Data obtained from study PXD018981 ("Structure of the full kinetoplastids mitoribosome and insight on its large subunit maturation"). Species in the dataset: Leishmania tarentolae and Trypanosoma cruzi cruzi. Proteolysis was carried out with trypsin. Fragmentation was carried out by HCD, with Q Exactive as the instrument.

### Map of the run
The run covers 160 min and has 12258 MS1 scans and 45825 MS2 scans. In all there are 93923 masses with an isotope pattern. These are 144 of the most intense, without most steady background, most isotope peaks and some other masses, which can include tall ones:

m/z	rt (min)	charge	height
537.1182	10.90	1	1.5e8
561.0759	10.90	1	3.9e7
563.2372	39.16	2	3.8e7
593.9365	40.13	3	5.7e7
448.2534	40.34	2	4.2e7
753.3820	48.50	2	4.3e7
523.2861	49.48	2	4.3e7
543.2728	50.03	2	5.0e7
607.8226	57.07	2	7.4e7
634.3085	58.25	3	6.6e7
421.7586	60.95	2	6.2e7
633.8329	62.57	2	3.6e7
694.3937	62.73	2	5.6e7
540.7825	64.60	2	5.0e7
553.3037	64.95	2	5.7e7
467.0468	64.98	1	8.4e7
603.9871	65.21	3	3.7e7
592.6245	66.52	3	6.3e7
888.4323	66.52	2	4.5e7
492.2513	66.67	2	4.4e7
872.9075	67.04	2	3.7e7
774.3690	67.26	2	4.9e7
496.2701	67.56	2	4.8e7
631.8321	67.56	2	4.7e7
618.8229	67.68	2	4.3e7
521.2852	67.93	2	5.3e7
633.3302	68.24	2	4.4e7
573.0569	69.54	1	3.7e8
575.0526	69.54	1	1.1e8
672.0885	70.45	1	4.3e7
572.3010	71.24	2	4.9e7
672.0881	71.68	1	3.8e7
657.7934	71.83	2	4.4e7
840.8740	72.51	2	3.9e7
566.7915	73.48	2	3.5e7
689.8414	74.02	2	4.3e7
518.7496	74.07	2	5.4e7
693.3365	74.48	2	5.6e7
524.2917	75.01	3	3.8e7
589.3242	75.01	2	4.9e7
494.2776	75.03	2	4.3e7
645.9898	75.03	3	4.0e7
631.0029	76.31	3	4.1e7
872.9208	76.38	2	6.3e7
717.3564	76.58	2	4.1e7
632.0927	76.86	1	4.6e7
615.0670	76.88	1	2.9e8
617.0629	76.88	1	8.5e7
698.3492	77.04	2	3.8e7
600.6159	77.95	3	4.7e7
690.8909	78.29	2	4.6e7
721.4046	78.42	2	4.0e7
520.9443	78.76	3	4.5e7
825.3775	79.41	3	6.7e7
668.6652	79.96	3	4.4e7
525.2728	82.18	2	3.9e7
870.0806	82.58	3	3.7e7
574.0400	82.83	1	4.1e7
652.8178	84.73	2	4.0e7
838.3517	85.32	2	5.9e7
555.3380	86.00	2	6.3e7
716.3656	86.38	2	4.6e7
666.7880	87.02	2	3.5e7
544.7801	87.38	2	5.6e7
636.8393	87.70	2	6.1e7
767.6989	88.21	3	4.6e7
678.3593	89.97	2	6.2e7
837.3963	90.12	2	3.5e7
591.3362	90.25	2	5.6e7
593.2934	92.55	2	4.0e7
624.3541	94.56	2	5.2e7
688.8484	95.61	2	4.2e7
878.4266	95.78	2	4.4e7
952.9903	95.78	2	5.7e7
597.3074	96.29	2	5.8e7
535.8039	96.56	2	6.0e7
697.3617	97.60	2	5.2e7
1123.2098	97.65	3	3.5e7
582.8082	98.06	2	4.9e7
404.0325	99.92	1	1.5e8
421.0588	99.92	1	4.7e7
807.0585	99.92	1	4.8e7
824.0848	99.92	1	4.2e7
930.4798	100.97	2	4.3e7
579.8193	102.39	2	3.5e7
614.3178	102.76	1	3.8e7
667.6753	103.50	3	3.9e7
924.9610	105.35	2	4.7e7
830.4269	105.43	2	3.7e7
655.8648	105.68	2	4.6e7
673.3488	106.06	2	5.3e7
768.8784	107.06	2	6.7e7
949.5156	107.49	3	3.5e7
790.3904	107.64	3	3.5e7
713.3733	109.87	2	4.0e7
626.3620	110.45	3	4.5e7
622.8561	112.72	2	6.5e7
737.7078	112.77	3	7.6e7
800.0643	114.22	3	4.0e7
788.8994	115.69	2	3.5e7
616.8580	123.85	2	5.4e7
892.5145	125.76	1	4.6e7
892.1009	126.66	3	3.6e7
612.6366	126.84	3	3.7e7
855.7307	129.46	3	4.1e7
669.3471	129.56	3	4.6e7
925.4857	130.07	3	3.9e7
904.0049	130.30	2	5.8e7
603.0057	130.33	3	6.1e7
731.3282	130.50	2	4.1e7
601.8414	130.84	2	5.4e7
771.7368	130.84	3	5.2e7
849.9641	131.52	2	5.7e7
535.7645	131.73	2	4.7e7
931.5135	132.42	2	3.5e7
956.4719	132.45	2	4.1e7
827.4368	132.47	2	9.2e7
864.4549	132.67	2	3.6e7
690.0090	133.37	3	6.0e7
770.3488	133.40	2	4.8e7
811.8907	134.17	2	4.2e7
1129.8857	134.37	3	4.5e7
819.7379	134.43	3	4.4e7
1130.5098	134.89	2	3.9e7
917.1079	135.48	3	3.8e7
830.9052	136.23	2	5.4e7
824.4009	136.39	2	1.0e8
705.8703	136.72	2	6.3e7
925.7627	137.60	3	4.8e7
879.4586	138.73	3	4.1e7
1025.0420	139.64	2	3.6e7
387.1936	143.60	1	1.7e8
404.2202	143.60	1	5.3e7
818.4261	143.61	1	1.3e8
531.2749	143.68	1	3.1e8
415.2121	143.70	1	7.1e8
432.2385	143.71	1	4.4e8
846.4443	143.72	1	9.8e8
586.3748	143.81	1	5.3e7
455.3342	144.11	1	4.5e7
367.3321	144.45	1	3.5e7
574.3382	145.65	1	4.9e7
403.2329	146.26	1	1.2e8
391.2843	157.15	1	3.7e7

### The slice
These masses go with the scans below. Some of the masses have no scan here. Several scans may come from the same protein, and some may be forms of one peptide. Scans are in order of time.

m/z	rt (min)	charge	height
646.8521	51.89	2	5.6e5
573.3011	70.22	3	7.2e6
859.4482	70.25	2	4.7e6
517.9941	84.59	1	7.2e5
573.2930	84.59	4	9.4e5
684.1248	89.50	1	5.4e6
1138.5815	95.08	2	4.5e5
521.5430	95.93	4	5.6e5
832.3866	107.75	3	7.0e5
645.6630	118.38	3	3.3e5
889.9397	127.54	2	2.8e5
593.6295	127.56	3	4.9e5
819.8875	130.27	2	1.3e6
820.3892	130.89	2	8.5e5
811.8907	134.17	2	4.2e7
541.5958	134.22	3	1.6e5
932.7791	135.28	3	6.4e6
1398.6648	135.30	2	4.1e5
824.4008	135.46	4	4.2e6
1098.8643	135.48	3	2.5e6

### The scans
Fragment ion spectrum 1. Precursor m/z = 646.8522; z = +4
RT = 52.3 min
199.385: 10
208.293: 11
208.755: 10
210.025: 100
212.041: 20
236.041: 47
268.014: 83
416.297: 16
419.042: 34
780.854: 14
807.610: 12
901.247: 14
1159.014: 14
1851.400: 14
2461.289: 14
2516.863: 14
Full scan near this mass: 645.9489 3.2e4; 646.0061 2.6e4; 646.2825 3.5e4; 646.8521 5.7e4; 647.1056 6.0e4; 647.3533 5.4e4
Possible peptides: no peptide assigned

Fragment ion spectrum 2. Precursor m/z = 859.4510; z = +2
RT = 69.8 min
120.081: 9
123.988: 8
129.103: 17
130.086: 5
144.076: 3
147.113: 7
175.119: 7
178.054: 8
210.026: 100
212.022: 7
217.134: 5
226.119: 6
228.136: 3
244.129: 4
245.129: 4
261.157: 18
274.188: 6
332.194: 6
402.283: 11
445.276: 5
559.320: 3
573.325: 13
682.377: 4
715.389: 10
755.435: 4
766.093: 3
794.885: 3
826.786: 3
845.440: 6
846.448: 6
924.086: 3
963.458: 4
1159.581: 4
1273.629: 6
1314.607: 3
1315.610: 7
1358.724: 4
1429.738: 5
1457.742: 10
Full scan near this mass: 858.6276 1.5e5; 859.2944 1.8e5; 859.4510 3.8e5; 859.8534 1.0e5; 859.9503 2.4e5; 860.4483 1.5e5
Possible peptides:
1. FSQEVDRTPVNLANK	0.90
Protein: Uncharacterized protein (LtaPh_1301300, A0A640KC34)
Identified fragments: y2 at 261.157 | y1-H2O at 129.103 | b13 at 1457.742 | F immonium at 120.081 | y1 at 147.113 | b11 at 1273.629 | y3 at 332.194 | y4 at 445.276 | a13 at 1429.738 | y1-NH3 at 130.086 | b8 at 963.458 | y2-NH3 at 244.129 | b10 at 1159.581 | y7 at 755.435 | y5 at 559.320

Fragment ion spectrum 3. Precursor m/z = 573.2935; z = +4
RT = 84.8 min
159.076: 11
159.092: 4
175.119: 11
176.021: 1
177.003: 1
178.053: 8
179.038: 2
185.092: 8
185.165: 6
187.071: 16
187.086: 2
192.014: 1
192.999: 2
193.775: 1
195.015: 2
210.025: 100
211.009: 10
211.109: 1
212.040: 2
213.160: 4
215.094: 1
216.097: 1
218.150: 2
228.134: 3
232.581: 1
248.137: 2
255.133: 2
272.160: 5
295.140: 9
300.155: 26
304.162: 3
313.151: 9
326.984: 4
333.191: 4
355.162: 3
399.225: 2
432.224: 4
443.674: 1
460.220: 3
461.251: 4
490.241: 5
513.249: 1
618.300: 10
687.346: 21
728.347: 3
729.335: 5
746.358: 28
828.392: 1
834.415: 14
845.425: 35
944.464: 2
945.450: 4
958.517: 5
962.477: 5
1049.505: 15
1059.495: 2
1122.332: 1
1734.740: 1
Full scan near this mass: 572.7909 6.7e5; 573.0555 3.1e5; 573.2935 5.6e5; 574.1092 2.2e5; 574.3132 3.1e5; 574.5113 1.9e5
Possible peptides: unknown

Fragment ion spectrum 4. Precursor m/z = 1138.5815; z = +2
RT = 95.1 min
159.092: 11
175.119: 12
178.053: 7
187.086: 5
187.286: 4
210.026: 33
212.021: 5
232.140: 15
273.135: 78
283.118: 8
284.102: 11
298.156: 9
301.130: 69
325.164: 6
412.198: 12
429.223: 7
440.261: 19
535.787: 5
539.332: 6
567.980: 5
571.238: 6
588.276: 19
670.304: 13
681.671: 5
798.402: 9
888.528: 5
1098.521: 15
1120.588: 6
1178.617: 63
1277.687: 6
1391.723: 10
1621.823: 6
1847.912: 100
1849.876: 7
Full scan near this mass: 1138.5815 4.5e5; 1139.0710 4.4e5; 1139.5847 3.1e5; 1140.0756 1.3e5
Possible peptides: not identified

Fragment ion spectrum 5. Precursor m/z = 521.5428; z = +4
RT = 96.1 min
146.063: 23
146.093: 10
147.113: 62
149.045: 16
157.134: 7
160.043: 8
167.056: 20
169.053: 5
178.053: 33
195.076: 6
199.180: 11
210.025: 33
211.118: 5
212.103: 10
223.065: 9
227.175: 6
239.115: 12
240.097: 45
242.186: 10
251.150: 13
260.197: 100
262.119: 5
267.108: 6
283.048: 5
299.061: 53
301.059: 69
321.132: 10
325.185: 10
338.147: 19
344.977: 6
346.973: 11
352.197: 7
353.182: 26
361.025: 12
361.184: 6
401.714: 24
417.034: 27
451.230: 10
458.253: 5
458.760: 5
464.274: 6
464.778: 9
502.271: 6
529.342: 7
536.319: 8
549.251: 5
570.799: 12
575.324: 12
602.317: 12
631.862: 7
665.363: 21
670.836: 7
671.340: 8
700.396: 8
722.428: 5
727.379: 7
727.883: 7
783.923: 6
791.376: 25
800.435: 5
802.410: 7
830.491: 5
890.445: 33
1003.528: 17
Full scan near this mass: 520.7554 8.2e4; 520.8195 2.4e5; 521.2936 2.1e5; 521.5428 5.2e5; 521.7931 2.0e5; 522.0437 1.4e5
Possible peptides:
1. QQLLAEHLVGDRPHLDIK with an M+1 precursor	0.90
Identified fragments: y2 at 260.197 | y1 at 147.113 | b2-NH3 at 240.097 | b3-NH3 at 353.182 | b7-H2O^2 at 401.714 | b6-H2O at 665.363 | AEH internal at 338.147 | b2-H2O at 239.115 | y10^2 at 575.324 | y2-H2O at 242.186 | LAEH internal at 451.230 | y12^2 at 700.396 | b5-H2O at 536.319 | y11^2 at 631.862 | b3-H2O at 352.197 | b8-H2O^2 isotope at 458.760 | y14^2 at 800.435 | y6 at 722.428 | b8-H2O^2 at 458.253

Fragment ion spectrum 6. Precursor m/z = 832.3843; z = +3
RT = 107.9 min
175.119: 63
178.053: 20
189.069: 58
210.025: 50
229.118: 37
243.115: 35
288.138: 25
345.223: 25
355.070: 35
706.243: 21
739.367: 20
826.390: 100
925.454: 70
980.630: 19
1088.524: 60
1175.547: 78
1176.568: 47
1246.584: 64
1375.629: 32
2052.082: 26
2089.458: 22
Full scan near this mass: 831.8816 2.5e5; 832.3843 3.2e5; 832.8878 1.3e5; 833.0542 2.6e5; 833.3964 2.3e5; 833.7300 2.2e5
Possible peptides: not identified
Seems to contain ions of: GMVEASYVSC(+57.02)AYGIR [z=2] - y1 at 175.119 | b2 at 189.069 | b3 at 288.138 | y3 at 345.223 | y7 at 826.390 | y8 at 925.454 | y9 at 1088.524 | y10 at 1175.547 | y11 at 1246.584 | y12 at 1375.629

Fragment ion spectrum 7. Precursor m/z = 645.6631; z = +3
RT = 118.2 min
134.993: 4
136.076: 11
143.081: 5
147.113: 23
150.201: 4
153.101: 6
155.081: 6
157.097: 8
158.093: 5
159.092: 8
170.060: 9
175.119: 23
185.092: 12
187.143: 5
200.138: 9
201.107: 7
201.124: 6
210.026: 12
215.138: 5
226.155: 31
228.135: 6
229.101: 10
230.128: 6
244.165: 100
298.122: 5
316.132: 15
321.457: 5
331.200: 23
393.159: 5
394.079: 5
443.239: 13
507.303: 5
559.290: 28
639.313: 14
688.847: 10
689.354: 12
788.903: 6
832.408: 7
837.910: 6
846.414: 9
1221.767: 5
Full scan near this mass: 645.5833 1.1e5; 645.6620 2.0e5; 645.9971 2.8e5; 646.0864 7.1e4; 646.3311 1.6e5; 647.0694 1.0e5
Possible peptides:
1. RRWALSDNFMVPMSPK	0.90
Protein: Uncharacterized protein (LtaPh_1301300, A0A640KC34)
Identified fragments: y2 at 244.165 | y2-H2O at 226.155 | y5 at 559.290 | y3 at 331.200 | y1 at 147.113 | PMS internal at 316.132 | b10^2 at 639.313 | b7^2 at 443.239 | SP internal at 185.092 | b11^2 isotope at 689.354 | PM internal at 229.101 | b11^2 at 688.847 | b14^2 at 846.414 | y3-H2O^2 at 157.097 | W immonium at 159.092 | PM-CO internal at 201.107 | LS internal at 201.124 | NFM internal at 393.159 | PMS-H2O internal at 298.122

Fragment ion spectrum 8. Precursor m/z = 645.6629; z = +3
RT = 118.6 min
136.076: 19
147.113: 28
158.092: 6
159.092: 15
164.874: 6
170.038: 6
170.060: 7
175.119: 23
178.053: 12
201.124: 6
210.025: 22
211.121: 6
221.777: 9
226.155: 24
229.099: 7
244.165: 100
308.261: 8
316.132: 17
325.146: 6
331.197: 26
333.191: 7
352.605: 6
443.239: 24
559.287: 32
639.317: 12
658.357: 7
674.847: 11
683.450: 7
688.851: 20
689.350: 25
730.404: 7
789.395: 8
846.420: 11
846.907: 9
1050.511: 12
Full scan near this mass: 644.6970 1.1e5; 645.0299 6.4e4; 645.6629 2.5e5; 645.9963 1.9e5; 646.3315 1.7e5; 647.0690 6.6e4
The same precursor as scan 7 and at about the same time. Shared peaks include that scan's b7^2, b10^2, b11^2, b14^2, y1, y2, y3 and y5.
Possible peptides:
1. RRWALSDNFMVPMSPK	0.90
Protein: Uncharacterized protein (LtaPh_1301300, A0A640KC34)
Identified fragments: y2 at 244.165 | y5 at 559.287 | y1 at 147.113 | y3 at 331.197 | b11^2 isotope at 689.350 | y2-H2O at 226.155 | b7^2 at 443.239 | b11^2 at 688.851 | PMS internal at 316.132 | W immonium at 159.092 | y9 at 1050.511 | b10^2 at 639.317 | b14^2 at 846.420 | y7 at 789.395 | PM internal at 229.099 | y6 at 658.357 | LS internal at 201.124

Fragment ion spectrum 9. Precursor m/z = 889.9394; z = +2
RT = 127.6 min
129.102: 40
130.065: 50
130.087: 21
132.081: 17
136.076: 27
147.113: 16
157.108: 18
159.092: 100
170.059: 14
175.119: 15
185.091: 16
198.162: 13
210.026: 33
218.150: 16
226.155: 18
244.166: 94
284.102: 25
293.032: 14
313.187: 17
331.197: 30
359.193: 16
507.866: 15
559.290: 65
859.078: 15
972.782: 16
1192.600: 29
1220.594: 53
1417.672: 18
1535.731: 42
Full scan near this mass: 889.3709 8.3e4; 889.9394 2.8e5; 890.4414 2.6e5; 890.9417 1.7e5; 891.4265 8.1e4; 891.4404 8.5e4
Against scan 8, the neutral mass is about 156.10 Da lighter. The peaks in common include that scan's y1, y2, y3 and y5.
Possible peptides:
1. RWALSDNFMVPMSPK	0.90
Protein: Uncharacterized protein (LtaPh_1301300, A0A640KC34)
Identified fragments: W immonium at 159.092 | y2 at 244.166 | y5 at 559.290 | b10 at 1220.594 | b13 at 1535.731 | y1-H2O at 129.102 | y3 at 331.197 | a10 at 1192.600 | y1-NH3 at 130.087 | y2-H2O at 226.155 | y3-H2O at 313.187 | y1 at 147.113 | SP internal at 185.091

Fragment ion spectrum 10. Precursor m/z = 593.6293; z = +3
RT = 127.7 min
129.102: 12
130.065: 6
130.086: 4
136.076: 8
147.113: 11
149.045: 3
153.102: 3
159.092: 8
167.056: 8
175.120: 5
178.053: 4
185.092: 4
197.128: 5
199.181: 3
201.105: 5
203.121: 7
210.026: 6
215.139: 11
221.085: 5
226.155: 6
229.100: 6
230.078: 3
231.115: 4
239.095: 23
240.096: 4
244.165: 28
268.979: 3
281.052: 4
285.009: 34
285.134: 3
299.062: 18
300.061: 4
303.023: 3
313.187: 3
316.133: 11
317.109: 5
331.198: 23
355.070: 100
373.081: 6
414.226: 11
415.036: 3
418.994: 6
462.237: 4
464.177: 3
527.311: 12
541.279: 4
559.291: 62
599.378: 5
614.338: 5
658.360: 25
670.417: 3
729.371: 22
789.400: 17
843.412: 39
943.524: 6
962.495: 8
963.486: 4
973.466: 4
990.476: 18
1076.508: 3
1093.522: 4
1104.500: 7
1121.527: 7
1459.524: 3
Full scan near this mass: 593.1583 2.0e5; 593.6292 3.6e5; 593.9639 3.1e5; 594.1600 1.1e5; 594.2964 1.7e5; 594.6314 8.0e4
The same neutral mass as scan 9, in a different charge state and at about the same time. Recurring here: scan 9's y1, y2, y3 and y5.
Possible peptides:
1. RWALSDNFMVPMSPK	0.99
Protein: Uncharacterized protein (LtaPh_1301300, A0A640KC34)
Identified fragments: y5 at 559.291 | b7 at 843.412 | y2 at 244.165 | y6 at 658.360 | y3 at 331.198 | b6 at 729.371 | b8 at 990.476 | y7 at 789.400 | y1-H2O at 129.102 | b4 at 527.311 | PMS internal at 316.133 | y1 at 147.113 | b3 at 414.226 | W immonium at 159.092 | b9 at 1121.527 | MV-CO internal at 203.121 | b9-NH3 at 1104.500 | y2-H2O at 226.155 | PM internal at 229.100 | b5 at 614.338 | PM-CO internal at 201.105 | SDN internal at 317.109 | VP internal at 197.128 | y5-H2O at 541.279 | y1-NH3 at 130.086 | a9 at 1093.522 | MV internal at 231.115 | y4 at 462.237 | b8-NH3 at 973.466 | SP internal at 185.092 | y3-H2O at 313.187 | SDNF internal at 464.177 | DN internal at 230.078

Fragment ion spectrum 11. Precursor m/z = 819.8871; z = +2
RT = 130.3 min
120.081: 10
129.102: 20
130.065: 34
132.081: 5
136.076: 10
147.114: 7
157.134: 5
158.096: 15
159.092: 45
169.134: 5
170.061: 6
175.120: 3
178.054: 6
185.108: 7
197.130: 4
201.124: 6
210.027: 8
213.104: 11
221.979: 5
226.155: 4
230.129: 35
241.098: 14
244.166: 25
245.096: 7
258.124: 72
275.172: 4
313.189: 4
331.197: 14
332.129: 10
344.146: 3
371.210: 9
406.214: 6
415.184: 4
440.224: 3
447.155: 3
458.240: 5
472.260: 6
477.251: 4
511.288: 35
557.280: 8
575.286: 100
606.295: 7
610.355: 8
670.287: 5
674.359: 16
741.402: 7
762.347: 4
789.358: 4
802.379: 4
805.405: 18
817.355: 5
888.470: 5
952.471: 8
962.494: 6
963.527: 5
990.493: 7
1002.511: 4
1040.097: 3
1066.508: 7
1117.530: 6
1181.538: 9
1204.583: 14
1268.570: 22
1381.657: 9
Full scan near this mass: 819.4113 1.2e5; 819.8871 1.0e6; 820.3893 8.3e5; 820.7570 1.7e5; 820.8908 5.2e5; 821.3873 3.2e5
Relative to scan 9, the neutral mass is about 140.10 Da lighter. Recurring here: that scan's y1, y2 and y3.
Possible peptides:
1. WALSDNFMVPM(+15.99)SPK	0.99
Protein: Uncharacterized protein (LtaPh_1301300, A0A640KC34)
Identified fragments: y5 at 575.286 | b2 at 258.124 | W immonium at 159.092 | a2 at 230.129 | y5-CH4SO at 511.288 | y2 at 244.166 | y11 at 1268.570 | y1-H2O at 129.102 | y7 at 805.405 | y6 at 674.359 | y3 at 331.197 | F immonium at 120.081 | PM(+15.99)S internal at 332.129 | b3 at 371.210 | y10 at 1181.538 | y12 at 1381.657 | y5-H2O at 557.280 | y6-CH4SO at 610.355 | y8 at 952.471 | PM(+15.99) internal at 245.096 | y9 at 1066.508 | y7-CH4SO at 741.402 | y1 at 147.114 | LS internal at 201.124 | y8-CH4SO at 888.470 | VP-CO internal at 169.134 | b7-NH3 at 817.355 | b6-NH3 at 670.287 | b4 at 458.240 | y9-CH4SO at 1002.511 | y3-H2O at 313.189 | VP internal at 197.130 | y2-H2O at 226.155 | b4-H2O at 440.224

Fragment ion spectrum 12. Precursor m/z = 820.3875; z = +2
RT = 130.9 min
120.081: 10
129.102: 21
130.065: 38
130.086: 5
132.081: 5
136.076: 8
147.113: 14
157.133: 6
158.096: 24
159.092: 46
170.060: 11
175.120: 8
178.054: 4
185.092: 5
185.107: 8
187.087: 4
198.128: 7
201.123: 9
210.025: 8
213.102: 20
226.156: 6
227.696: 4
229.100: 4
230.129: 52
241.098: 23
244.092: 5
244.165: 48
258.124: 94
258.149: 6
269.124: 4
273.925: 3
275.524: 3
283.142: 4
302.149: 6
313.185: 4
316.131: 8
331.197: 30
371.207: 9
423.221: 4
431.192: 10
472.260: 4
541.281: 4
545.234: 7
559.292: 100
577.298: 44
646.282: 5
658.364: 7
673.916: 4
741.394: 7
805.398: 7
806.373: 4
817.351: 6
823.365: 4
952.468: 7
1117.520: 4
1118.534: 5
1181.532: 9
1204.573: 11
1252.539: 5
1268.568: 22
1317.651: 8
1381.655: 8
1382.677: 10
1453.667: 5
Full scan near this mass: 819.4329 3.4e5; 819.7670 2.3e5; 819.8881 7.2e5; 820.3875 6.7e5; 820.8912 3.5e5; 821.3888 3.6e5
Possible peptides:
1. WALSDNFM(+15.99)VPMSPK with an M+1 precursor	0.99
Protein: Uncharacterized protein (LtaPh_1301300, A0A640KC34)
Identified fragments: y5 at 559.292 | b2 at 258.124 | a2 at 230.129 | y2 at 244.165 | W immonium at 159.092 | y3 at 331.197 | y11 at 1268.568 | y1-H2O at 129.102 | y1 at 147.113 | y11-CH4SO at 1204.573 | F immonium at 120.081 | y10 at 1181.532 | b3 at 371.207 | LS internal at 201.123 | PMS internal at 316.131 | y12-CH4SO at 1317.651 | y12 at 1381.655 | y6 at 658.364 | y7-CH4SO at 741.394 | y8 at 952.468 | y7 at 805.398 | b7-NH3 at 817.351 | y2-H2O at 226.156 | SP internal at 185.092 | y1-NH3 at 130.086 | y3-H2O at 313.185 | PM internal at 229.100 | y5-H2O at 541.281

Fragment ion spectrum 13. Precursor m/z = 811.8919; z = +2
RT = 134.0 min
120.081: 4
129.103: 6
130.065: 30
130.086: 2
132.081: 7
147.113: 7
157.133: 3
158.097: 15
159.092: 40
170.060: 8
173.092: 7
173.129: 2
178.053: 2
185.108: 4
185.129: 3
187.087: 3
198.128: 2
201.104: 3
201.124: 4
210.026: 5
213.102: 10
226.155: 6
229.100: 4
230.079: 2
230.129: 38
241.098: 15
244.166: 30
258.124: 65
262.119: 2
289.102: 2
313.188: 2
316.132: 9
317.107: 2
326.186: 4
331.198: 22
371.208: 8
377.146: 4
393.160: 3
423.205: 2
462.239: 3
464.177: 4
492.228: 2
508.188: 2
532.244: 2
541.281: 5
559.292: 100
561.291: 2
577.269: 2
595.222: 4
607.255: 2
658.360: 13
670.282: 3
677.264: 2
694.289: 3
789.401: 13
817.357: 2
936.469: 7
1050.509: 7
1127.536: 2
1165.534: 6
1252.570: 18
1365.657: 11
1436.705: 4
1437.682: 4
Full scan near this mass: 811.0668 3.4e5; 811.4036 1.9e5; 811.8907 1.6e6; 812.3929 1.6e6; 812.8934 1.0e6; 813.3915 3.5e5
Compared with scan 11, the neutral mass is about 15.99 Da lighter. Recurring here: that scan's b2, b3, y1, y2 and y3. Shifted by that mass: that scan's y5 to 559.292, y6 to 658.360, y7 to 789.401, y8 to 936.469, y9 to 1050.509.
Possible peptides:
1. WALSDNFMVPMSPK	0.99
Protein: Uncharacterized protein (LtaPh_1301300, A0A640KC34)
Identified fragments: y5 at 559.292 | b2 at 258.124 | W immonium at 159.092 | a2 at 230.129 | y2 at 244.166 | y3 at 331.198 | y11 at 1252.570 | y6 at 658.360 | y7 at 789.401 | y12 at 1365.657 | PMS internal at 316.132 | b3 at 371.208 | y8 at 936.469 | y1 at 147.113 | y9 at 1050.509 | y10 at 1165.534 | y2-H2O at 226.155 | y1-H2O at 129.103 | y5-H2O at 541.281 | SDNF internal at 464.177 | LS internal at 201.124 | PM internal at 229.100 | F immonium at 120.081 | y13 at 1436.705 | DNF internal at 377.146 | b6-NH3 at 670.282 | NFM internal at 393.160 | AL-CO internal at 157.133 | PM-CO internal at 201.104 | AL internal at 185.129 | y4 at 462.239 | y3-H2O at 313.188 | b7-NH3 at 817.357 | NF internal at 262.119 | y1-NH3 at 130.086 | DNFM internal at 508.188 | LS-CO internal at 173.129 | NFMV internal at 492.228 | DN internal at 230.079

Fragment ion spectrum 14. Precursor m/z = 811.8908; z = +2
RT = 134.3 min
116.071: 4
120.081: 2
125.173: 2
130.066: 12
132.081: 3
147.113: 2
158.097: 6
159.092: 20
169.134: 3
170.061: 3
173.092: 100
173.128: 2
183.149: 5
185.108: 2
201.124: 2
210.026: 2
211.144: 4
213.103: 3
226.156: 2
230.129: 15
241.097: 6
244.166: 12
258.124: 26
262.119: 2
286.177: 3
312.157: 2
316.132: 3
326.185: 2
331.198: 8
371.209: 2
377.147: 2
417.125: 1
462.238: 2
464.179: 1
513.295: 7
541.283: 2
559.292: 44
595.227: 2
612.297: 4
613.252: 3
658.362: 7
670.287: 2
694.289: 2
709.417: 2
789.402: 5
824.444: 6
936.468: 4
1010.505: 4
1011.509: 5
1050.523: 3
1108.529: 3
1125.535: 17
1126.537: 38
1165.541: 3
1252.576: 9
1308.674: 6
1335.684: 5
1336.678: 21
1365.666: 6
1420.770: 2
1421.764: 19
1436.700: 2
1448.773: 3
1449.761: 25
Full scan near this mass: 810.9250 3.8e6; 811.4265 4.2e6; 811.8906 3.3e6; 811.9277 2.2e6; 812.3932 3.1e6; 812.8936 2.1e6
The same precursor as scan 13 and at about the same time. Recurring here: that scan's y6, y7, y8, y9, y10, y11, y12 and y13.
Possible peptides:
1. WALSDNFMVPMSPK	0.99
Protein: Uncharacterized protein (LtaPh_1301300, A0A640KC34)
Identified fragments: y5 at 559.292 | b2 at 258.124 | W immonium at 159.092 | a2 at 230.129 | y2 at 244.166 | y11 at 1252.576 | y3 at 331.198 | y6 at 658.362 | y12 at 1365.666 | y7 at 789.402 | y8 at 936.468 | y9 at 1050.523 | y10 at 1165.541 | PMS internal at 316.132 | y5-H2O at 541.283 | F immonium at 120.081 | b3 at 371.209 | y1 at 147.113 | y13 at 1436.700 | DNF internal at 377.147 | y4 at 462.238 | b6-NH3 at 670.287 | y2-H2O at 226.156 | SDNF internal at 464.179
Probably co-isolated: RLGWPVDADDPLIPG [z=2] - y2 at 173.092 | y3 at 286.177 | b4 at 513.295 | b6 at 709.417 | b7 at 824.444 | b9 at 1010.505 | y10 at 1011.509 | b10 at 1125.535

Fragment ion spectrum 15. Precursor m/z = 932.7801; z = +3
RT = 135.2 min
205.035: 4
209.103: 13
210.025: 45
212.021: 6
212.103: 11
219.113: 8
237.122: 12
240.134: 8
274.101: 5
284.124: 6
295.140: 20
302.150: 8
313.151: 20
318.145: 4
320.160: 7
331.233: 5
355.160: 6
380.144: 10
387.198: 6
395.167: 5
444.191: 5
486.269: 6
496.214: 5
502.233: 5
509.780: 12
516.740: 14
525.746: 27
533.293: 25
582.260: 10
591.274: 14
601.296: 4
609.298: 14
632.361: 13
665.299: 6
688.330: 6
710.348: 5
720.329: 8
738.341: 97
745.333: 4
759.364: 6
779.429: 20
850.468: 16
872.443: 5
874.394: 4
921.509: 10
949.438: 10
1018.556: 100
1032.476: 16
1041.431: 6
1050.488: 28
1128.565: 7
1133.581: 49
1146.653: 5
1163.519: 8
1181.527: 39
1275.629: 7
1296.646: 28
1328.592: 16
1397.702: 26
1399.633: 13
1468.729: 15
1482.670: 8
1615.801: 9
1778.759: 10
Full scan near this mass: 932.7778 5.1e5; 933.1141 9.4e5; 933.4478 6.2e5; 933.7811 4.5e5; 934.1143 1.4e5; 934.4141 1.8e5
Possible peptides:
1. HAGETLEPNTMFATYDPAAFVSDAIK	0.99
Protein: Uncharacterized protein (LtaPh_1301300, A0A640KC34)
Identified fragments: y10 at 1018.556 | b7 at 738.341 | y11 at 1133.581 | b11 at 1181.527 | b10 at 1050.488 | y12 at 1296.646 | b10^2 at 525.746 | y13 at 1397.702 | y5 at 533.293 | y7 at 779.429 | PNT-H2O internal at 295.140 | PNT internal at 313.151 | b10-H2O at 1032.476 | b12 at 1328.592 | y8 at 850.468 | y14 at 1468.729 | b10-H2O^2 at 516.740 | b6 at 609.298 | b13 at 1399.633 | y6 at 632.361 | b2 at 209.103 | y10^2 at 509.780 | PN internal at 212.103 | TYD internal at 380.144 | y9 at 921.509 | b9 at 949.438 | b11-H2O^2 at 582.260 | b16 at 1778.759 | y15 at 1615.801 | FA internal at 219.113 | b7-H2O at 720.329 | PAA internal at 240.134 | b11-H2O at 1163.519 | b14-H2O at 1482.670 | FAT-H2O internal at 302.150 | FAT internal at 320.160 | DPAA internal at 355.160 | PAAFV internal at 486.269 | DPA internal at 284.124 | b4 at 395.167 | PNTM internal at 444.191 | b5 at 496.214 | a7 at 710.348 | y3 at 331.233 | SDA internal at 274.101

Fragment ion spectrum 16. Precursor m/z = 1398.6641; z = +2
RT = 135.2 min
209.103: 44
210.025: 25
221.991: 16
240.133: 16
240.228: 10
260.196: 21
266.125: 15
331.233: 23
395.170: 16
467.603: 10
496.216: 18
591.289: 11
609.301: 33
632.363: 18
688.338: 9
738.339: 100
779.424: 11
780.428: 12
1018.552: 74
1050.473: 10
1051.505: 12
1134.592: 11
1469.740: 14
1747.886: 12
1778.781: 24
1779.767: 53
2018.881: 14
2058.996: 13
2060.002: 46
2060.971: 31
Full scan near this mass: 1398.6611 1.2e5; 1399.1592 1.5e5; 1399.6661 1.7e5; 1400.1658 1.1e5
Same neutral mass as scan 15, in a different charge state and at about the same time. Recurring here: scan 15's b6, b7, b10, b16, y3, y6, y7 and y10.
Possible peptides:
1. HAGETLEPNTMFATYDPAAFVSDAIK	0.90
Protein: Uncharacterized protein (LtaPh_1301300, A0A640KC34)
Identified fragments: b7 at 738.339 | y10 at 1018.552 | b2 at 209.103 | b6 at 609.301 | b16 at 1778.781 | y3 at 331.233 | y2 at 260.196 | b5 at 496.216 | y6 at 632.363 | b4 at 395.170 | PAA internal at 240.133 | b3 at 266.125 | y19 at 2058.996 | y7 at 779.424 | b6-H2O at 591.289 | b10 at 1050.473

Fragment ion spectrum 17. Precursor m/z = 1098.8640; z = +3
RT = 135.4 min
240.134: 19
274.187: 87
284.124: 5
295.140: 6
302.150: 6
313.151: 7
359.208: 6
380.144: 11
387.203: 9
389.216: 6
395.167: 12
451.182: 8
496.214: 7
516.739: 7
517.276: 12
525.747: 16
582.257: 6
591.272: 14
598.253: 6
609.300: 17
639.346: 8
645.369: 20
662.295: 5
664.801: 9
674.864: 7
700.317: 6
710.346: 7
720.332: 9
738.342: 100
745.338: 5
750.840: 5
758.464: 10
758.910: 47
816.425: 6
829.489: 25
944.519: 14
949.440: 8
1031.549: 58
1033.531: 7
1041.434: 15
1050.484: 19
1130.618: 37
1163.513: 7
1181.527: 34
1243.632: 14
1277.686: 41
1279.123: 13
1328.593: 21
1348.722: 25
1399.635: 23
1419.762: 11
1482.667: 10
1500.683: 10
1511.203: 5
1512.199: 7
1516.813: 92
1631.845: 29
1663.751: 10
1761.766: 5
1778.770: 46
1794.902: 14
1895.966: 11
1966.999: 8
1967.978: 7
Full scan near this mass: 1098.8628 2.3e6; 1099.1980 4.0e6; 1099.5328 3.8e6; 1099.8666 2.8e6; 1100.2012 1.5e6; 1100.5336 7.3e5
Relative to scan 15, this peptide measures about 498.25 Da heavier. The peaks in common include that scan's b7, b9, b10, b10^2, b11, b12, b13 and b16. Shifted by that mass: scan 15's y3 to 829.489 (y7 here), y5 to 1031.549 (y9 here), y6 to 1130.618 (y10 here), y7 to 1277.686 (y11 here), y8 to 1348.722 (y12 here).
Possible peptides:
1. HAGETLEPNTMFATYDPAAFVSDAIKQDVR	0.99
Protein: Uncharacterized protein (LtaPh_1301300, A0A640KC34)
Identified fragments: b7 at 738.342 | y14 at 1516.813 | y2 at 274.187 | y9 at 1031.549 | y14^2 at 758.910 | b16 at 1778.770 | y11 at 1277.686 | y10 at 1130.618 | b11 at 1181.527 | y15 at 1631.845 | y7 at 829.489 | y12 at 1348.722 | b13 at 1399.635 | b12 at 1328.593 | y5 at 645.369 | b10 at 1050.484 | PAA internal at 240.134 | b6 at 609.300 | b10^2 at 525.747 | y16 at 1794.902 | y8 at 944.519 | b11^2 at 591.272 | y23^2 at 1279.123 | y4 at 517.276 | b4 at 395.167 | y13 at 1419.762 | TYD internal at 380.144 | y17 at 1895.966 | b14 at 1500.683 | b15 at 1663.751 | b14-H2O at 1482.667 | PAAF internal at 387.203 | b12^2 at 664.801 | b7-H2O at 720.332 | b9 at 949.440 | y18 at 1966.999 | y11^2 at 639.346 | ATYD internal at 451.182 | y12^2 at 674.864 | PNT internal at 313.151 | b10-H2O^2 at 516.739 | b5 at 496.214 | b11-H2O at 1163.513 | a7 at 710.346 | y3 at 389.216 | y15^2 at 816.425 | b11-H2O^2 at 582.257 | PNT-H2O internal at 295.140 | b13^2 at 700.317 | DPA internal at 284.124 | b14^2 at 750.840 | b28^2 at 1511.203 | PNTMFA internal at 662.295

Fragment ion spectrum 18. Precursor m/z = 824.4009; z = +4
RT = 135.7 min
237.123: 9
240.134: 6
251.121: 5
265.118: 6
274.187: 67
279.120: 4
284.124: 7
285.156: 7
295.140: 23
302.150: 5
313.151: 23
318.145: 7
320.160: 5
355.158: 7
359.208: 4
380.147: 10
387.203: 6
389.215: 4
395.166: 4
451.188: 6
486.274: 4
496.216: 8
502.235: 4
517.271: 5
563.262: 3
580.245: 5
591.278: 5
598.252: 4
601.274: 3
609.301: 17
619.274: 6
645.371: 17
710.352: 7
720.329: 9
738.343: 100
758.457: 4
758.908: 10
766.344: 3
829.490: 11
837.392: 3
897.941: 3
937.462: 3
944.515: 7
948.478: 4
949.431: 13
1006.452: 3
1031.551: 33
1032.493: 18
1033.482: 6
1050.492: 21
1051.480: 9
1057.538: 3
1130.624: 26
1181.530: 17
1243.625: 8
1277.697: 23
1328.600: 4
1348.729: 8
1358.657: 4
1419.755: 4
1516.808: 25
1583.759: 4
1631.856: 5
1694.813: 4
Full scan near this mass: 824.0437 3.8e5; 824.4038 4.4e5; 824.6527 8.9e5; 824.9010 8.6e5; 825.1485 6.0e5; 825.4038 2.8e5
Same neutral mass as scan 17, in a different charge state and at about the same time. Recurring here: that scan's y9, y10, y11, y12, y13, y14, y14^2 and y15.
Possible peptides:
1. HAGETLEPNTMFATYDPAAFVSDAIKQDVR	0.99
Protein: Uncharacterized protein (LtaPh_1301300, A0A640KC34)
Identified fragments: b7 at 738.343 | y2 at 274.187 | y9 at 1031.551 | y10 at 1130.624 | y14 at 1516.808 | PNT internal at 313.151 | y11 at 1277.697 | PNT-H2O internal at 295.140 | b10 at 1050.492 | b10-H2O at 1032.493 | b11 at 1181.530 | y5 at 645.371 | b6 at 609.301 | b9 at 949.431 | y7 at 829.490 | TYD internal at 380.147 | y14^2 at 758.908 | b7-H2O at 720.329 | TY-CO internal at 237.123 | y12 at 1348.729 | b5 at 496.216 | y8 at 944.515 | DPA internal at 284.124 | a7 at 710.352 | PAA internal at 240.134 | PAAF internal at 387.203 | TY internal at 265.118 | y4 at 517.271 | FAT-H2O internal at 302.150 | b6-H2O at 591.278 | y15 at 1631.856 | FAT internal at 320.160 | b12 at 1328.600 | y3 at 389.215 | y13 at 1419.755 | b4 at 395.166 | PAAFV internal at 486.274 | y17^2 at 948.478 | y6 at 758.457 | y16^2 at 897.941 | y19^2 at 1057.538

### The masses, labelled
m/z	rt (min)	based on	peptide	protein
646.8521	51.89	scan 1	unknown	-
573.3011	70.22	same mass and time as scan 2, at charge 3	FSQEVDRTPVNLANK	Uncharacterized protein (A0A640KC34)
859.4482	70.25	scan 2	FSQEVDRTPVNLANK	Uncharacterized protein (A0A640KC34)
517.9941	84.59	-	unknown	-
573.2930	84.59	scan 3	unknown	-
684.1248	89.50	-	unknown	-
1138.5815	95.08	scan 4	unknown	-
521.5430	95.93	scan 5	QQLLAEHLVGDRPHLDIK with an M+1 precursor	-
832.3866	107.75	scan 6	unknown	-
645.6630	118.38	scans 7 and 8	RRWALSDNFMVPMSPK	Uncharacterized protein (A0A640KC34)
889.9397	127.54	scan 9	RWALSDNFMVPMSPK	Uncharacterized protein (A0A640KC34)
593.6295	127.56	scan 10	RWALSDNFMVPMSPK	Uncharacterized protein (A0A640KC34)
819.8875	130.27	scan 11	WALSDNFMVPM(+15.99)SPK	Uncharacterized protein (A0A640KC34)
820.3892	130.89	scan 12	WALSDNFM(+15.99)VPMSPK with an M+1 precursor	Uncharacterized protein (A0A640KC34)
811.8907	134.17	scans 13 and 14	WALSDNFMVPMSPK	Uncharacterized protein (A0A640KC34)
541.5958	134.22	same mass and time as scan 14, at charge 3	WALSDNFMVPMSPK	Uncharacterized protein (A0A640KC34)
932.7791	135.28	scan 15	HAGETLEPNTMFATYDPAAFVSDAIK	Uncharacterized protein (A0A640KC34)
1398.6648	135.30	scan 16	HAGETLEPNTMFATYDPAAFVSDAIK	Uncharacterized protein (A0A640KC34)
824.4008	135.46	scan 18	HAGETLEPNTMFATYDPAAFVSDAIKQDVR	Uncharacterized protein (A0A640KC34)
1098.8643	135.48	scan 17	HAGETLEPNTMFATYDPAAFVSDAIKQDVR	Uncharacterized protein (A0A640KC34)

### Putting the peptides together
- Scans 2, 7, 8, 9, 10, 11, 12, 13, 14, 15, 16, 17 and 18: 6 peptides of Uncharacterized protein (LtaPh_1301300, A0A640KC34). These scans cover residues 180-224 and 231-246 of its 254 residues.